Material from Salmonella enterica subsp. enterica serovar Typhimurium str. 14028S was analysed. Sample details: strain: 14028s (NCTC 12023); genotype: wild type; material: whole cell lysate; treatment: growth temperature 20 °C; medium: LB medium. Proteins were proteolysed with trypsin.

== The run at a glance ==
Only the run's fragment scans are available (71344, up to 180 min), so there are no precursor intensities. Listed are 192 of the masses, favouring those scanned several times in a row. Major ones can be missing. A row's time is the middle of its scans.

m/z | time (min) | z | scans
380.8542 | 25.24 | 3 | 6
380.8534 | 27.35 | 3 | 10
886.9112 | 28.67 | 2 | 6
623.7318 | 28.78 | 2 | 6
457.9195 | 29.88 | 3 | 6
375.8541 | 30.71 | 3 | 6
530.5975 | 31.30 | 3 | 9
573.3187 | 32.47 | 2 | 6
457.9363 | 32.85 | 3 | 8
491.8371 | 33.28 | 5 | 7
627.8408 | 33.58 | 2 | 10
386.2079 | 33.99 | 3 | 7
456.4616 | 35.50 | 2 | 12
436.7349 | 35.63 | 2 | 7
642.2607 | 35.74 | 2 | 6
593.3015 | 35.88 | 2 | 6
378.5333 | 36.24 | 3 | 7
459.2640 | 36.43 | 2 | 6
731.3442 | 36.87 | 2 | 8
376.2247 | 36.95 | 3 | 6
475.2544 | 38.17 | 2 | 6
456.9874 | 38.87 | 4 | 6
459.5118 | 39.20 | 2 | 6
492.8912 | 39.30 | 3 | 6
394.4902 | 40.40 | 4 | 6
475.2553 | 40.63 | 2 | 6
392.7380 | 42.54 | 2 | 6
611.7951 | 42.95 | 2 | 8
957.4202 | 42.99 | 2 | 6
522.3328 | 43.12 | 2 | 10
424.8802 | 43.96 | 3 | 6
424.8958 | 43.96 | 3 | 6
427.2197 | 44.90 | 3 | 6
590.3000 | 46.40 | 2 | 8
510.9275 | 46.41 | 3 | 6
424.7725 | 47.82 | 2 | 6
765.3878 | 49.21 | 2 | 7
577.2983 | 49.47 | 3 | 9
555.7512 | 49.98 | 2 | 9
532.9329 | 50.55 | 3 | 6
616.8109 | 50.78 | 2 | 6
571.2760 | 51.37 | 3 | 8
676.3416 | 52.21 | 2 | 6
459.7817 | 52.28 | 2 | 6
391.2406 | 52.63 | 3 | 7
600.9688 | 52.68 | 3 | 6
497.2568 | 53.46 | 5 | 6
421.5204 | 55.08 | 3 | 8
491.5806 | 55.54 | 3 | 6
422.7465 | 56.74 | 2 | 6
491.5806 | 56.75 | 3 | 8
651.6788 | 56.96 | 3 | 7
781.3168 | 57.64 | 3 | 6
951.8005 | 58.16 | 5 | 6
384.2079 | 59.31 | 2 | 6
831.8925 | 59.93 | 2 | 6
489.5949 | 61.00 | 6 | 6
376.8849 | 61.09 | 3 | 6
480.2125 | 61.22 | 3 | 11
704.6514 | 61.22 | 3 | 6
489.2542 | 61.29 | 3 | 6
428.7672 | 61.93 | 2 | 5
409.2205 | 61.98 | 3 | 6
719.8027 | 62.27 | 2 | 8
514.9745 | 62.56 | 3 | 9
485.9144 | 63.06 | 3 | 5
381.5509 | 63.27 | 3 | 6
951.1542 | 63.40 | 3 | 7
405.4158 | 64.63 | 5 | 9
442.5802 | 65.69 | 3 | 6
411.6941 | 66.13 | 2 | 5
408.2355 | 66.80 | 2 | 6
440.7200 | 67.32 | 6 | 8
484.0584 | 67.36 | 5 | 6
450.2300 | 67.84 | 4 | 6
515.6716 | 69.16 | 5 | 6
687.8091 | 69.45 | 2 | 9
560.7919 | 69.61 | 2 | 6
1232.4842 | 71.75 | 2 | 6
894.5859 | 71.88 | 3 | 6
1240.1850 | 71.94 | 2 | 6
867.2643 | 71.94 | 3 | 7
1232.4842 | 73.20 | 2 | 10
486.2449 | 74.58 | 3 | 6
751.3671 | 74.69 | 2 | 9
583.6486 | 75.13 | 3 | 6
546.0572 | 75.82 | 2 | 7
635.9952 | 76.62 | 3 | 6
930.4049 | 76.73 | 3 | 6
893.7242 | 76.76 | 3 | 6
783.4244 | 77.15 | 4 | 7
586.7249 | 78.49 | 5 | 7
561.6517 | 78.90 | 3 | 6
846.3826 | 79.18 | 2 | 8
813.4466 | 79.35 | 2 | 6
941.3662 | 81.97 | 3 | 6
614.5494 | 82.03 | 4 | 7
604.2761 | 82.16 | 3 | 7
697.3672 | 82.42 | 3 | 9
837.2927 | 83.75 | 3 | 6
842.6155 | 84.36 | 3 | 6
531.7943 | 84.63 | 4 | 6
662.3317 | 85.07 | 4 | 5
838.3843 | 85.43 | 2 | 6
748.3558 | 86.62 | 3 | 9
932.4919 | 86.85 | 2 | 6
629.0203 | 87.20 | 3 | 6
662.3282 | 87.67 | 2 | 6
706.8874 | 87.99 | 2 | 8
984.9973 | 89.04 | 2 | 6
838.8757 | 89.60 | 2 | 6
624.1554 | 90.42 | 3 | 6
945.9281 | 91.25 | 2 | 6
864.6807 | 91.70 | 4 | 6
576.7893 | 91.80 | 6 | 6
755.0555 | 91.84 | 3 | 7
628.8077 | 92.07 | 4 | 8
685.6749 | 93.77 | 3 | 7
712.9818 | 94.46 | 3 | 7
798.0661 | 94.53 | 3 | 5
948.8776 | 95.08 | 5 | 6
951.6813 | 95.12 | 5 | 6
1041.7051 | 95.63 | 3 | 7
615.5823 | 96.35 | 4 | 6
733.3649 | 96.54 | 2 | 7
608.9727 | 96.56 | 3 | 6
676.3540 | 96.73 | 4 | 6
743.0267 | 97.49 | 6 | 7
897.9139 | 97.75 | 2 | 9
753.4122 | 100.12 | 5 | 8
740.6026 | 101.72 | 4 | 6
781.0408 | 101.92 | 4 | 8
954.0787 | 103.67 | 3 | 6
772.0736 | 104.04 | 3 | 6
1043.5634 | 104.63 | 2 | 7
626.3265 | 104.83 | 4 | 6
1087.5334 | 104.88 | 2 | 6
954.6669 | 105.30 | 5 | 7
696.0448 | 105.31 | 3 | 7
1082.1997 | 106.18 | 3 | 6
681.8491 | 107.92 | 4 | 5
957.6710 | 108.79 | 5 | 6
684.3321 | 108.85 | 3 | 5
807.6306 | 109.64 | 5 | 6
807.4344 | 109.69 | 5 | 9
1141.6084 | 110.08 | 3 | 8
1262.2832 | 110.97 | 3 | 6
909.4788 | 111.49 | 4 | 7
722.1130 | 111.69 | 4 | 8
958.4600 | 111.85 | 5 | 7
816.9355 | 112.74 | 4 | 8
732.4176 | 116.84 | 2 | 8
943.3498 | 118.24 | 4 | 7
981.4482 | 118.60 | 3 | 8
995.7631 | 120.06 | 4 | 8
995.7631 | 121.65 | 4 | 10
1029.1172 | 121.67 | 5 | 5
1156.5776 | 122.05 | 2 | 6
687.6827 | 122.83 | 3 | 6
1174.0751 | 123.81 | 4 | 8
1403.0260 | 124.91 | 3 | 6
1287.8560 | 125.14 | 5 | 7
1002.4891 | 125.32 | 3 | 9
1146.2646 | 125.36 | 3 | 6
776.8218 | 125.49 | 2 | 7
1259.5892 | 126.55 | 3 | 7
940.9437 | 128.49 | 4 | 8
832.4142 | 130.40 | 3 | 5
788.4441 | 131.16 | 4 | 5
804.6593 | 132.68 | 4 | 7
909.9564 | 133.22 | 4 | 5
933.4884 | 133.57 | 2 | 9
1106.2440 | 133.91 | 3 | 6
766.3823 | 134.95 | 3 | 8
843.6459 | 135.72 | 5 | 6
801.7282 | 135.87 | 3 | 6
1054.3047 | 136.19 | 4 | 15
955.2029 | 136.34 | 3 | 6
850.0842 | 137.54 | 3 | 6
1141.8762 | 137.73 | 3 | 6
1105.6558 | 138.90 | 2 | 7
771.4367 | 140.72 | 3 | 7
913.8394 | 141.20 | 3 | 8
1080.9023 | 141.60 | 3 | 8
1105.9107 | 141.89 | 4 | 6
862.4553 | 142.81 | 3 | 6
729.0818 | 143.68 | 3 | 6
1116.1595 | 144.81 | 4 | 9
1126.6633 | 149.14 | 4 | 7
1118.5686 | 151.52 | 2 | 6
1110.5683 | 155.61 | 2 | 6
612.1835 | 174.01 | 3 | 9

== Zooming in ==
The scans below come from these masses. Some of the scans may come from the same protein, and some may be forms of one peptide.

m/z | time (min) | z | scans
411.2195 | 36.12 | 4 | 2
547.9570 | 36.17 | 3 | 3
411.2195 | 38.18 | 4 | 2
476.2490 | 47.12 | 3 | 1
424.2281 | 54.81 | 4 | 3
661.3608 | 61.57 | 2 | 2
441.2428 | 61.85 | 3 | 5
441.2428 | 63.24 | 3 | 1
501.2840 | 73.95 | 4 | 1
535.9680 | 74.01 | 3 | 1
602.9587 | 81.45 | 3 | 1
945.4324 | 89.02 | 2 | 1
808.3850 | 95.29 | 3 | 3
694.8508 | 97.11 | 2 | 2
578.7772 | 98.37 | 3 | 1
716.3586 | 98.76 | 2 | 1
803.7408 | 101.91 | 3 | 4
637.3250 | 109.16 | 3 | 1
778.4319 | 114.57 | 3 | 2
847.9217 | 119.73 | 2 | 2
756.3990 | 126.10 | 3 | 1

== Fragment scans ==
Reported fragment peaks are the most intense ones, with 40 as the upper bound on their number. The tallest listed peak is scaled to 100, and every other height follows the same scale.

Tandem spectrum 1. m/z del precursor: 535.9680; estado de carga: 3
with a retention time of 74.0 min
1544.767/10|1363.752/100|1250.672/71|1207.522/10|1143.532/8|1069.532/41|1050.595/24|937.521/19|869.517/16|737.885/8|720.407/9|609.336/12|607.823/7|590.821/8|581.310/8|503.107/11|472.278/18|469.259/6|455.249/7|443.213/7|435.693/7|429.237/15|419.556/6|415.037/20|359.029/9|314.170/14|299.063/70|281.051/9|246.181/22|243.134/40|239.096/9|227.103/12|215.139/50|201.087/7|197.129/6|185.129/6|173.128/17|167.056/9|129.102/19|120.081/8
Peak annotations: y2 (246.18), y4 (472.28), y5 (609.34), y8^2+ (469.26), y9 (1050.60), y11 (1250.67), y12 (1363.75), b2 (243.13), y1-18 (129.10), y4-17 (455.25), y6-17 (720.41), b11-17^2+ (607.82), a2 (215.14), internal-IA (185.13), internal-AE (201.09), internal-PE (227.10), internal-EIA (314.17), internal-EIAE (443.21)
Proposed peptide: LEIAELAEKHPEVK, 99%

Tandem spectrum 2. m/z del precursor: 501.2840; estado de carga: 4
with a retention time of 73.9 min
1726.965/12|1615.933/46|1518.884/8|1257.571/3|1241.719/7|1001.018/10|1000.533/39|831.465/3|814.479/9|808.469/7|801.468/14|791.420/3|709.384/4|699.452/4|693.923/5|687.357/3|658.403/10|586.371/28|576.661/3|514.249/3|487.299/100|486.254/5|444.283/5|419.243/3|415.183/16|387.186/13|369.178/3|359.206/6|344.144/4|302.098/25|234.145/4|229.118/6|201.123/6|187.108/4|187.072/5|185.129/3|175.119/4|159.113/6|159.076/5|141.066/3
Peak annotations: y2 (234.15), y4 (444.28), y7 (808.47), y14 (1518.88), y15 (1615.93), b2 (159.08), b4 (387.19), y12-18^2+ (693.92), y16-18 (1726.97), b2-18 (141.07), b4-18 (369.18)
Proposed peptide: ASVEPGGVRLVEVHQPLSK, 90%

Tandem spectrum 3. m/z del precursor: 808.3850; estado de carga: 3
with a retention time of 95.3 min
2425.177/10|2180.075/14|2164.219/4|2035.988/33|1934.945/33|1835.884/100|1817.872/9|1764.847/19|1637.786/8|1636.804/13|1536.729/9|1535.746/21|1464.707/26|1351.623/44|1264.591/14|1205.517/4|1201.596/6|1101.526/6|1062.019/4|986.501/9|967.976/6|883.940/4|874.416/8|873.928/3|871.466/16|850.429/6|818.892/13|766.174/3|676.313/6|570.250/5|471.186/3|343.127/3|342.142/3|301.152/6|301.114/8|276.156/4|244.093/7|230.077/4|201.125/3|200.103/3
Peak annotations: y2 (276.16), y6 (871.47), y7 (986.50), y8 (1101.53), y9 (1264.59), y10 (1351.62), y10^2+ (676.31), y11 (1464.71), y12 (1535.75), y13 (1636.80), y13^2+ (818.89), y14 (1764.85), y15 (1835.88), y16 (1934.95), y16^2+ (967.98), y17 (2035.99), y18^2+ (1062.02), y19 (2180.08), b3 (244.09), b4 (301.11), y14-18^2+ (873.93), y14-17^2+ (874.42), y15-18 (1817.87), b6-18 (471.19), b7-18 (570.25), internal-AQ (200.10), internal-TV (201.13), internal-GDG (230.08), internal-AQT (301.15)
Proposed peptide: AGDGSTVAQTALSYDDYRYLEK, 99%

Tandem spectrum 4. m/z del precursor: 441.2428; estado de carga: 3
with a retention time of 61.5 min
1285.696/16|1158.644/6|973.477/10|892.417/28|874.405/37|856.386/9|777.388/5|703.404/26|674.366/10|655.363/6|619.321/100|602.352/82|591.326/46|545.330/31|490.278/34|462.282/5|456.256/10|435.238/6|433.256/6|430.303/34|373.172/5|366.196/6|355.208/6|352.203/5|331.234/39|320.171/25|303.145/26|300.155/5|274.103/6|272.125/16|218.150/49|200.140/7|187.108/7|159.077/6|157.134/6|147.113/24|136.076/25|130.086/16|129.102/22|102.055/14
Peak annotations: y1 (147.11), y2 (218.15), y3 (331.23), y4 (430.30), y5 (545.33), y6 (602.35), y7 (703.40), y7^2+ (352.20), y11 (1158.64), b2 (320.17), b3 (433.26), b4 (490.28), b5 (619.32), b7 (777.39), b8 (892.42), y1-18 (129.10), y1-17 (130.09), y2-18 (200.14), b2-17 (303.15), b8-18 (874.41), b9-18 (973.48), a4 (462.28), a5 (591.33), p-18^3+ (435.24), internal-TG (159.08), internal-GDV (272.13), internal-TGD (274.10), internal-LGE (300.16), internal-TGDV (373.17), internal-RLGE (456.26), immonium E (102.06), immonium Y (136.08)
Proposed peptide: YRLGETGDVIAK, 99%

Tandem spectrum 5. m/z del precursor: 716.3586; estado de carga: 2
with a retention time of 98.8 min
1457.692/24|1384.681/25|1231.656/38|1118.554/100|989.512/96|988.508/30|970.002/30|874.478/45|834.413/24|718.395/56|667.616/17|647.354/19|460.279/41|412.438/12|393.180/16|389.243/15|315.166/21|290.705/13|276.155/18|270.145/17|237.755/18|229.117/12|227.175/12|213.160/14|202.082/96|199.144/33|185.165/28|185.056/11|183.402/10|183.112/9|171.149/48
Peak annotations: y2 (276.16), y3 (389.24), y4 (460.28), y9 (988.51), b2 (202.08), b3 (315.17), b2-17 (185.06)
Proposed peptide: SNLEDGVAWAIEK, 99%

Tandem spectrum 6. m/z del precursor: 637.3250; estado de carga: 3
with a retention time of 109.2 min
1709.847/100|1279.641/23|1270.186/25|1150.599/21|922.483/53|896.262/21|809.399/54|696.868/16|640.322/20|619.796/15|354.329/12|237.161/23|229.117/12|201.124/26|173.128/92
Peak annotations: y8 (809.40), y9 (922.48), y11 (1150.60), y12 (1279.64), y12^2+ (640.32), y13^2+ (696.87), y16 (1709.85), b2 (201.12), a2 (173.13), internal-EV (229.12)
Proposed peptide: SLTDTLEEVLSSSGEKSK, 90%

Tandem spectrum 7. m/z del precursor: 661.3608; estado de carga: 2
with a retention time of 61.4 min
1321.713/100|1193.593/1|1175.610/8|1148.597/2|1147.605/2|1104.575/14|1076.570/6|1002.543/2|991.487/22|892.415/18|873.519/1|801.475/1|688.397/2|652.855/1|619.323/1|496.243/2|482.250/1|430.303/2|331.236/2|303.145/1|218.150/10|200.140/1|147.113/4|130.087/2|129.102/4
Same neutral mass as scan 4, at another charge and at about the same time. Recurring here: that scan's b5, b8, y1, y2, y3 and y4.
Peak annotations: y1 (147.11), y2 (218.15), y3 (331.24), y4 (430.30), y10 (1002.54), b5 (619.32), b8 (892.42), b9 (991.49), b9^2+ (496.24), b10 (1104.58), b11 (1175.61), y1-18 (129.10), y1-17 (130.09), y2-18 (200.14), b2-17 (303.15), a10 (1076.57), p-17^2+ (652.86), p (1321.71)
Proposed peptide: YRLGETGDVIAK, 99%

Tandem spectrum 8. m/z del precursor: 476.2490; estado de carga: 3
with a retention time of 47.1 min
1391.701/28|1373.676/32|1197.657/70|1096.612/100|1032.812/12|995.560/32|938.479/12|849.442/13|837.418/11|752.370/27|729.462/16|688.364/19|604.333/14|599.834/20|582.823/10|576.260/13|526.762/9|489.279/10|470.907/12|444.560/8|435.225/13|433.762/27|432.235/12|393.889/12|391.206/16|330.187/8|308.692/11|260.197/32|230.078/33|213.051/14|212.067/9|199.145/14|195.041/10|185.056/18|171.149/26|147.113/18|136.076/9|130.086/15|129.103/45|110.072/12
Peak annotations: y1 (147.11), y2 (260.20), y5^2+ (308.69), y6 (729.46), y7^2+ (433.76), y8 (995.56), y9 (1096.61), y10 (1197.66), b2 (230.08), y1-18 (129.10), y1-17 (130.09), y8-18^2+ (489.28), b2-18 (212.07), b2-17 (213.05), immonium H (110.07)
Proposed peptide: DNTTEHLRAELK, 99%

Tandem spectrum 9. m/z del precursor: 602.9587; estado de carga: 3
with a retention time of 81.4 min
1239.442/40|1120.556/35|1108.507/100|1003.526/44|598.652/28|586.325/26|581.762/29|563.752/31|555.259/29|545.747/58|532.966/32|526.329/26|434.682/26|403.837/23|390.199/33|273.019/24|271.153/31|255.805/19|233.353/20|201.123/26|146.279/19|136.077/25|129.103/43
Peak annotations: none
Proposed peptide: unknown

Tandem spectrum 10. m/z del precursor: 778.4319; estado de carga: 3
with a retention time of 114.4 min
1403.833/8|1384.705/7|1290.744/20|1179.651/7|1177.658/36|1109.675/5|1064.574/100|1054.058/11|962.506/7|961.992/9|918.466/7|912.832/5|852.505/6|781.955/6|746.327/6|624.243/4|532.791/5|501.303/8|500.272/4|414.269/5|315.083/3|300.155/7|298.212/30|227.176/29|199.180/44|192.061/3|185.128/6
Peak annotations: y4 (414.27), y5 (501.30), y10 (1064.57), y10^2+ (532.79), y11 (1177.66), y12 (1290.74), y13 (1403.83), y18^2+ (961.99), y20^2+ (1054.06), b2 (227.18), b3 (298.21), a2 (199.18), internal-IA (185.13), internal-AID (300.16)
Proposed peptide: LIAIDMDGTLLLPDHTISPAVK, 90%

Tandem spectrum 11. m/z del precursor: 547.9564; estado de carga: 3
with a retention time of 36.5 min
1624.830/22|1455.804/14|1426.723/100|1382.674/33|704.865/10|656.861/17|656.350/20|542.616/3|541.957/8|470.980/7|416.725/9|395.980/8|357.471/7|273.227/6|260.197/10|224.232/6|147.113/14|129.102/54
Peak annotations: y1 (147.11), y2 (260.20), y11^2+ (656.35), y12 (1426.72), b12 (1382.67), y1-18 (129.10), y12-18^2+ (704.87), p-18^3+ (541.96)
Proposed peptide: SKDNTTEHLRAELK, 90%

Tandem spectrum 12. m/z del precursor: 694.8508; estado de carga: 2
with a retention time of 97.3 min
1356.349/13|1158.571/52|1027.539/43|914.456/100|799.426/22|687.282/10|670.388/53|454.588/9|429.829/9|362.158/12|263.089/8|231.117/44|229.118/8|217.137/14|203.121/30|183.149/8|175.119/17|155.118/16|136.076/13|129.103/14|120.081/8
Peak annotations: y1 (175.12), y6 (670.39), y7 (799.43), y8 (914.46), y9 (1027.54), y10 (1158.57), b2 (231.12), b3 (362.16), a2 (203.12), internal-ID (229.12), internal-MM (263.09)
Proposed peptide: VMMIDEPAVLDR, 99%

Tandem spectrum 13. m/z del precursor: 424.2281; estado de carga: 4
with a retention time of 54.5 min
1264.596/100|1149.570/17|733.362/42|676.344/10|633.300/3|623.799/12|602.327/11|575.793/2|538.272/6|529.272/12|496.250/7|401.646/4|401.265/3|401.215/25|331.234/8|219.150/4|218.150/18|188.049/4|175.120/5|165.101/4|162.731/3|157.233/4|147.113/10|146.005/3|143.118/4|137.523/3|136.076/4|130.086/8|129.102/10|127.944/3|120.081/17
Against scan 7, the neutral mass is about 372.18 Da heavier. Shared peaks include scan 7's y1, y2 and y3. Shifted by that mass: that scan's b8 to 1264.60 (b11 here).
Peak annotations: y1 (147.11), y2 (218.15), y3 (331.23), b8^2+ (496.25), b10 (1149.57), b11 (1264.60), y1-18 (129.10), y1-17 (130.09), b11-18^2+ (623.80), immonium Y (136.08)
Proposed peptide: ESRYRLGETGDVIAK, 90%

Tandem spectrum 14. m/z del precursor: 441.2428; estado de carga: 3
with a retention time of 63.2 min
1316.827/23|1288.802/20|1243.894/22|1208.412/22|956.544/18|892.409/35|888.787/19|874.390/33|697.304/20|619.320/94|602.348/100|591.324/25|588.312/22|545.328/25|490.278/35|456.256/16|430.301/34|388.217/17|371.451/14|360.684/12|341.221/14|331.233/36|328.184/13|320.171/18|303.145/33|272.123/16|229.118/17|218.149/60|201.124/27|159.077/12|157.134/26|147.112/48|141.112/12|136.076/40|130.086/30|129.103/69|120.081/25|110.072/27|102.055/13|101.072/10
Same precursor as scan 4, but 2 min later. Shared peaks include scan 4's b5, b8, y1, y2, y3, y4, y5 and y6.
Peak annotations: y1 (147.11), y2 (218.15), y3 (331.23), y4 (430.30), y5 (545.33), y6 (602.35), b2 (320.17), b4 (490.28), b5 (619.32), b6^2+ (360.68), b8 (892.41), y1-18 (129.10), y1-17 (130.09), y2-17 (201.12), b2-17 (303.15), a5 (591.32), internal-TG (159.08), internal-GDV (272.12), internal-DVI (328.18), internal-RLGE (456.26), immonium E (102.06), immonium Y (136.08)
Proposed peptide: YRLGETGDVIAK, 99%

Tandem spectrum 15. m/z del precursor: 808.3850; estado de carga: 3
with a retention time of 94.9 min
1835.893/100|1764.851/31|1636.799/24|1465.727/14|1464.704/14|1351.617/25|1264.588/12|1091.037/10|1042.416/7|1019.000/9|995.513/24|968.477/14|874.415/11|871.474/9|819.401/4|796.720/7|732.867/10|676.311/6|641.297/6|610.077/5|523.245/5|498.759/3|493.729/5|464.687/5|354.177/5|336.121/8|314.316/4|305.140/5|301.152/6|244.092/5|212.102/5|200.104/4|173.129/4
The same precursor as scan 3 and at about the same time. The peaks in common include scan 3's y6, y9, y10, y10^2+, y11, y13, y14 and y15.
Peak annotations: y6 (871.47), y9 (1264.59), y10 (1351.62), y10^2+ (676.31), y11 (1464.70), y11^2+ (732.87), y13 (1636.80), y14 (1764.85), y15 (1835.89), b3 (244.09), y7-18 (968.48), y14-17^2+ (874.42), b8-18 (641.30), internal-AQ (200.10), internal-AQT (301.15)
Proposed peptide: AGDGSTVAQTALSYDDYRYLEK, 90%

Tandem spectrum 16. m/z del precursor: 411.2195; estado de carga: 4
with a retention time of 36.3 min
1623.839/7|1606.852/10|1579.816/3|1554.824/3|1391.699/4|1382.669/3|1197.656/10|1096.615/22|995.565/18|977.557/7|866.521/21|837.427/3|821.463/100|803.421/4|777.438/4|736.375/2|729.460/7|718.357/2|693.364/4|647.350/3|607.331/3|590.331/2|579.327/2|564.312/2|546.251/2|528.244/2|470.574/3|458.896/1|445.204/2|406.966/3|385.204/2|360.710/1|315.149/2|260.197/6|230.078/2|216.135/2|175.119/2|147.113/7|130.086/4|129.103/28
Same neutral mass as scan 11, at another charge and at about the same time. Recurring here: scan 11's b12, y1 and y2.
Peak annotations: y1 (147.11), y2 (260.20), y6 (729.46), y7 (866.52), y8 (995.57), y9 (1096.62), y10 (1197.66), y13 (1554.82), b2 (216.14), b4 (445.20), b5 (546.25), b12 (1382.67), y1-18 (129.10), y1-17 (130.09), y8-18 (977.56), y10-18^2+ (590.33), y11-18^2+ (647.35), b5-18 (528.24), b6-18^2+ (315.15), p-17^4+ (406.97)
Proposed peptide: SKDNTTEHLRAELK, 99%

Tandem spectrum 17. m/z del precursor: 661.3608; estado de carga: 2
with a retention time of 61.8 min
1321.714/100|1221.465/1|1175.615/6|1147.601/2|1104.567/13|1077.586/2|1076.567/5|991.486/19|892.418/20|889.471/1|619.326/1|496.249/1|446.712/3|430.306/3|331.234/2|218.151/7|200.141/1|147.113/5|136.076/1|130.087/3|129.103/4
The same precursor as scan 7 and at about the same time. Recurring here: scan 7's b9, b9^2+, b10, b11, y1, y2, y3 and y4.
Peak annotations: y1 (147.11), y2 (218.15), y3 (331.23), y4 (430.31), y9 (889.47), b5 (619.33), b8 (892.42), b8^2+ (446.71), b9 (991.49), b9^2+ (496.25), b10 (1104.57), b11 (1175.62), y1-18 (129.10), y1-17 (130.09), y2-18 (200.14), p (1321.71), immonium Y (136.08)
Proposed peptide: YRLGETGDVIAK, 99%

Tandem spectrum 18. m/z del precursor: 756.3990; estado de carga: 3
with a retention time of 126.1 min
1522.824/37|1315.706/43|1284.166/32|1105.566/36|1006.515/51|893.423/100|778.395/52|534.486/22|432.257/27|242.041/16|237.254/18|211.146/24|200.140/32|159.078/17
Peak annotations: y7 (778.40), y8 (893.42), y9 (1006.52), y10 (1105.57), y12 (1315.71), a2 (200.14), internal-LP (211.15)
Proposed peptide: NIGDDPQVLPIVLN[Deamidated]GPMQAFK, 90%

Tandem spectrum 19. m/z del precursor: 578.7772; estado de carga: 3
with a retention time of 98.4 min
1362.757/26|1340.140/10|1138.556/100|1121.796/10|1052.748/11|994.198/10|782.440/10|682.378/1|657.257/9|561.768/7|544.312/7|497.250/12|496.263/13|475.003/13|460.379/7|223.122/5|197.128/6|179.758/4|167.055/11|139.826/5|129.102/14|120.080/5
Peak annotations: none
Proposed peptide: not identified

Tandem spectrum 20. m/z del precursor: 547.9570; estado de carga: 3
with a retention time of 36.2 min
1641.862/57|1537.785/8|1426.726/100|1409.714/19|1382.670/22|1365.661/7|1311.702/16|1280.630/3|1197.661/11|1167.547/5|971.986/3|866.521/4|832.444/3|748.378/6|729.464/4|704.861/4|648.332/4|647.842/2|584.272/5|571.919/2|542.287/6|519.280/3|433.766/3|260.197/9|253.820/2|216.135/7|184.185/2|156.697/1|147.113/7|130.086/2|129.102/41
The same neutral mass as scan 16, at another charge and at about the same time. The peaks in common include that scan's b2, b12, y1, y2, y6, y7 and y10.
Peak annotations: y1 (147.11), y2 (260.20), y6 (729.46), y7 (866.52), y7^2+ (433.77), y10 (1197.66), y11 (1311.70), y12 (1426.73), b2 (216.14), b12 (1382.67), b13^2+ (748.38), y1-18 (129.10), y1-17 (130.09), y11-17^2+ (647.84), y12-17 (1409.71), y12-18^2+ (704.86), y13-17 (1537.79), p-17^3+ (542.29), p (1641.86)
Proposed peptide: SKDNTTEHLRAELK, 99%

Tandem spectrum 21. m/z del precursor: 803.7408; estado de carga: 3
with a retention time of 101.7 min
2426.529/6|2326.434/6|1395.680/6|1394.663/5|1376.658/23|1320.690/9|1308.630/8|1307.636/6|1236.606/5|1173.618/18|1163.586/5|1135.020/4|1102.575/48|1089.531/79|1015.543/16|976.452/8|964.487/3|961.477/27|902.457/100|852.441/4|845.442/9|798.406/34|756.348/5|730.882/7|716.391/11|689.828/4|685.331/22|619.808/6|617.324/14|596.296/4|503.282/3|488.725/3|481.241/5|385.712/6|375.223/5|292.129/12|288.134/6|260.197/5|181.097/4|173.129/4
Peak annotations: y2 (260.20), y3 (375.22), y4 (503.28), y5 (617.32), y6 (716.39), y7 (845.44), y8 (902.46), y9 (1015.54), y10 (1102.58), y11 (1173.62), y12 (1320.69), b6 (685.33), b7 (798.41), b8 (961.48), b8^2+ (481.24), b9 (1089.53), b10 (1236.61), b11 (1307.64), b12 (1394.66), b12-18 (1376.66), internal-YQ (292.13), b11 M+1 (1308.63)
Proposed peptide: IGRDNEIYQFASIGEVNQDLK, 99%

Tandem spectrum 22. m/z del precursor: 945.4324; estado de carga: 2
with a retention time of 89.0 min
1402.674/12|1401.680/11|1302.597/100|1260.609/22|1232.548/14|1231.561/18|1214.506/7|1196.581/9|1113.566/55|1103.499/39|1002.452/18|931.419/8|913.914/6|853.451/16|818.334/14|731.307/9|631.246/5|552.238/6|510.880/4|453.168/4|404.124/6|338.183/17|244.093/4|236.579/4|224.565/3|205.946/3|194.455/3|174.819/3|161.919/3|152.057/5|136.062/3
Relative to scan 3, the neutral mass is about 533.28 Da lighter. Recurring here: scan 3's b3. Shifted by that mass: that scan's y6 to 338.18 (y2 here), y9 to 731.31 (y5 here), y10 to 818.33 (y6 here), y11 to 931.42 (y7 here), y12 to 1002.45 (y8 here).
Peak annotations: y2 (338.18), y5 (731.31), y6 (818.33), y7 (931.42), y8 (1002.45), y9 (1103.50), y10 (1231.56), y11 (1302.60), y12 (1401.68), b3 (244.09), y12 M+1 (1402.67)
Proposed peptide: AGDGSTVAQTALSYDDYR, 99%
Likely co-fragmented peptide: NEC[Carbamidomethyl]QVM[Oxidation]PYPNPADIAR/2 at m/z 945.93, with b3 (404.12), y8 (853.45), y10 (1113.57), y11 (1260.61)

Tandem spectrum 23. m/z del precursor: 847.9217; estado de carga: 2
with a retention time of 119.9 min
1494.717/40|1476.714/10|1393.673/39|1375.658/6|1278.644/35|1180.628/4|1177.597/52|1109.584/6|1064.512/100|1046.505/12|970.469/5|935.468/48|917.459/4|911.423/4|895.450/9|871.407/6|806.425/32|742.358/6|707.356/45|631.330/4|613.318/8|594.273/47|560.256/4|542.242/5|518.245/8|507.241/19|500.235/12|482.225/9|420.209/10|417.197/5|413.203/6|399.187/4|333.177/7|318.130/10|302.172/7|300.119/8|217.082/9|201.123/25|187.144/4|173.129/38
Relative to scan 6, this peptide measures about 215.12 Da lighter. The peaks in common include that scan's b2. Shifted by that mass: scan 6's y8 to 594.27 (y6 here), y9 to 707.36 (y7 here), y11 to 935.47 (y9 here), y12 to 1064.51 (y10 here), y16 to 1494.72 (y14 here).
Peak annotations: y3 (333.18), y4 (420.21), y5 (507.24), y6 (594.27), y7 (707.36), y8 (806.43), y9 (935.47), y10 (1064.51), y11 (1177.60), y12 (1278.64), y13 (1393.67), y14 (1494.72), b2 (201.12), b3 (302.17), b4 (417.20), b5 (518.25), b6 (631.33), y9-18 (917.46), y10-18 (1046.51), y13-18 (1375.66), y14-18 (1476.71), b4-18 (399.19), b5-18 (500.24), b6-18 (613.32), b7-18 (742.36), b8-18 (871.41), b9-18 (970.47), a2 (173.13), internal-TD (217.08), internal-TDT-18 (300.12), internal-TDT (318.13)
Proposed peptide: SLTDTLEEVLSSSGEK, 99%

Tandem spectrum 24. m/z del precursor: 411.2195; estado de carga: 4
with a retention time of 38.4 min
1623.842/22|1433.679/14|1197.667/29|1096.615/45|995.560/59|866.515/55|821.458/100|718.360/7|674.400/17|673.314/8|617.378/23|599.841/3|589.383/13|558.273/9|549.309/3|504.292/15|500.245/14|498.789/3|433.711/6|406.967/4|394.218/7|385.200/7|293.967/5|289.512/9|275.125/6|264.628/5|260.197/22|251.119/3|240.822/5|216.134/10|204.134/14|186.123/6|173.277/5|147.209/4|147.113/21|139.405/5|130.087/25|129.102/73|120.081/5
Same precursor as scan 16, but 2 min later. Shared peaks include scan 16's b2, y1, y2, y7, y8, y9 and y10.
Peak annotations: y1 (147.11), y2 (260.20), y7 (866.52), y7^3+ (289.51), y8 (995.56), y9 (1096.62), y10 (1197.67), b2 (216.13), y1-18 (129.10), y1-17 (130.09), b5-18^2+ (264.63), p-17^4+ (406.97)
Proposed peptide: SKDNTTEHLRAELK, 99%

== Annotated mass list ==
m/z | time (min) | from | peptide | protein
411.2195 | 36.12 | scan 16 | SKDNTTEHLRAELK | yqjD
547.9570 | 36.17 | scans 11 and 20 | SKDNTTEHLRAELK | yqjD
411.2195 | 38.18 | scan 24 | SKDNTTEHLRAELK | yqjD
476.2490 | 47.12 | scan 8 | DNTTEHLRAELK | yqjD
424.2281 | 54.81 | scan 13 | ESRYRLGETGDVIAK | yqjD
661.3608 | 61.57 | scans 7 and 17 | YRLGETGDVIAK | yqjD
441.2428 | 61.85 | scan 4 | YRLGETGDVIAK | yqjD
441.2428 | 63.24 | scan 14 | YRLGETGDVIAK | yqjD
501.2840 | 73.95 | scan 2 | ASVEPGGVRLVEVHQPLSK | ycfS
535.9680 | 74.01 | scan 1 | LEIAELAEKHPEVK | lpxA
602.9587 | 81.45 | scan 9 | not assigned | -
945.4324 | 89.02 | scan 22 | AGDGSTVAQTALSYDDYR | yidA
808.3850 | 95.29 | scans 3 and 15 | AGDGSTVAQTALSYDDYRYLEK | yidA
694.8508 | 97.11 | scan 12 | VMMIDEPAVLDR | yidA
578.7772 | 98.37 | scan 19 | not assigned | -
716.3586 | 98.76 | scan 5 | SNLEDGVAWAIEK | yidA
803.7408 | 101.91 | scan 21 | IGRDNEIYQFASIGEVNQDLK | lpxA
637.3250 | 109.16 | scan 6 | SLTDTLEEVLSSSGEKSK | yqjD
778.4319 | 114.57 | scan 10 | LIAIDMDGTLLLPDHTISPAVK | yidA
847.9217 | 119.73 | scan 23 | SLTDTLEEVLSSSGEK | yqjD
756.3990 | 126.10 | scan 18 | NIGDDPQVLPIVLN[Deamidated]GPMQAFK | ycfS

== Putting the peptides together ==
- Scans 1 and 21: 2 peptides of Acyl-[acyl-carrier-protein]--UDP-N-acetylglucosamine O-acyltransferase (lpxA, P32200). These scans cover residues 56-76 and 234-247 of its 262 residues.
- Scans 2 and 18: 2 peptides of Periplasmic protein (ycfS, A0A0F6B052). These scans cover residues 247-286 of its 321 residues.
- Scans 3, 5, 10, 12, 15 and 22: 5 peptides of Sugar phosphatase YidA (yidA, A0A0F6B8Z9). These scans cover residues 5-26, 77-98, 154-165 and 254-266 of its 281 residues.
- Scans 4, 6, 7, 8, 11, 13, 14, 16, 17, 20, 23 and 24: 6 peptides of Inner membrane protein (yqjD, A0A0F6B716). These scans cover residues 2-33 and 49-63 of its 101 residues.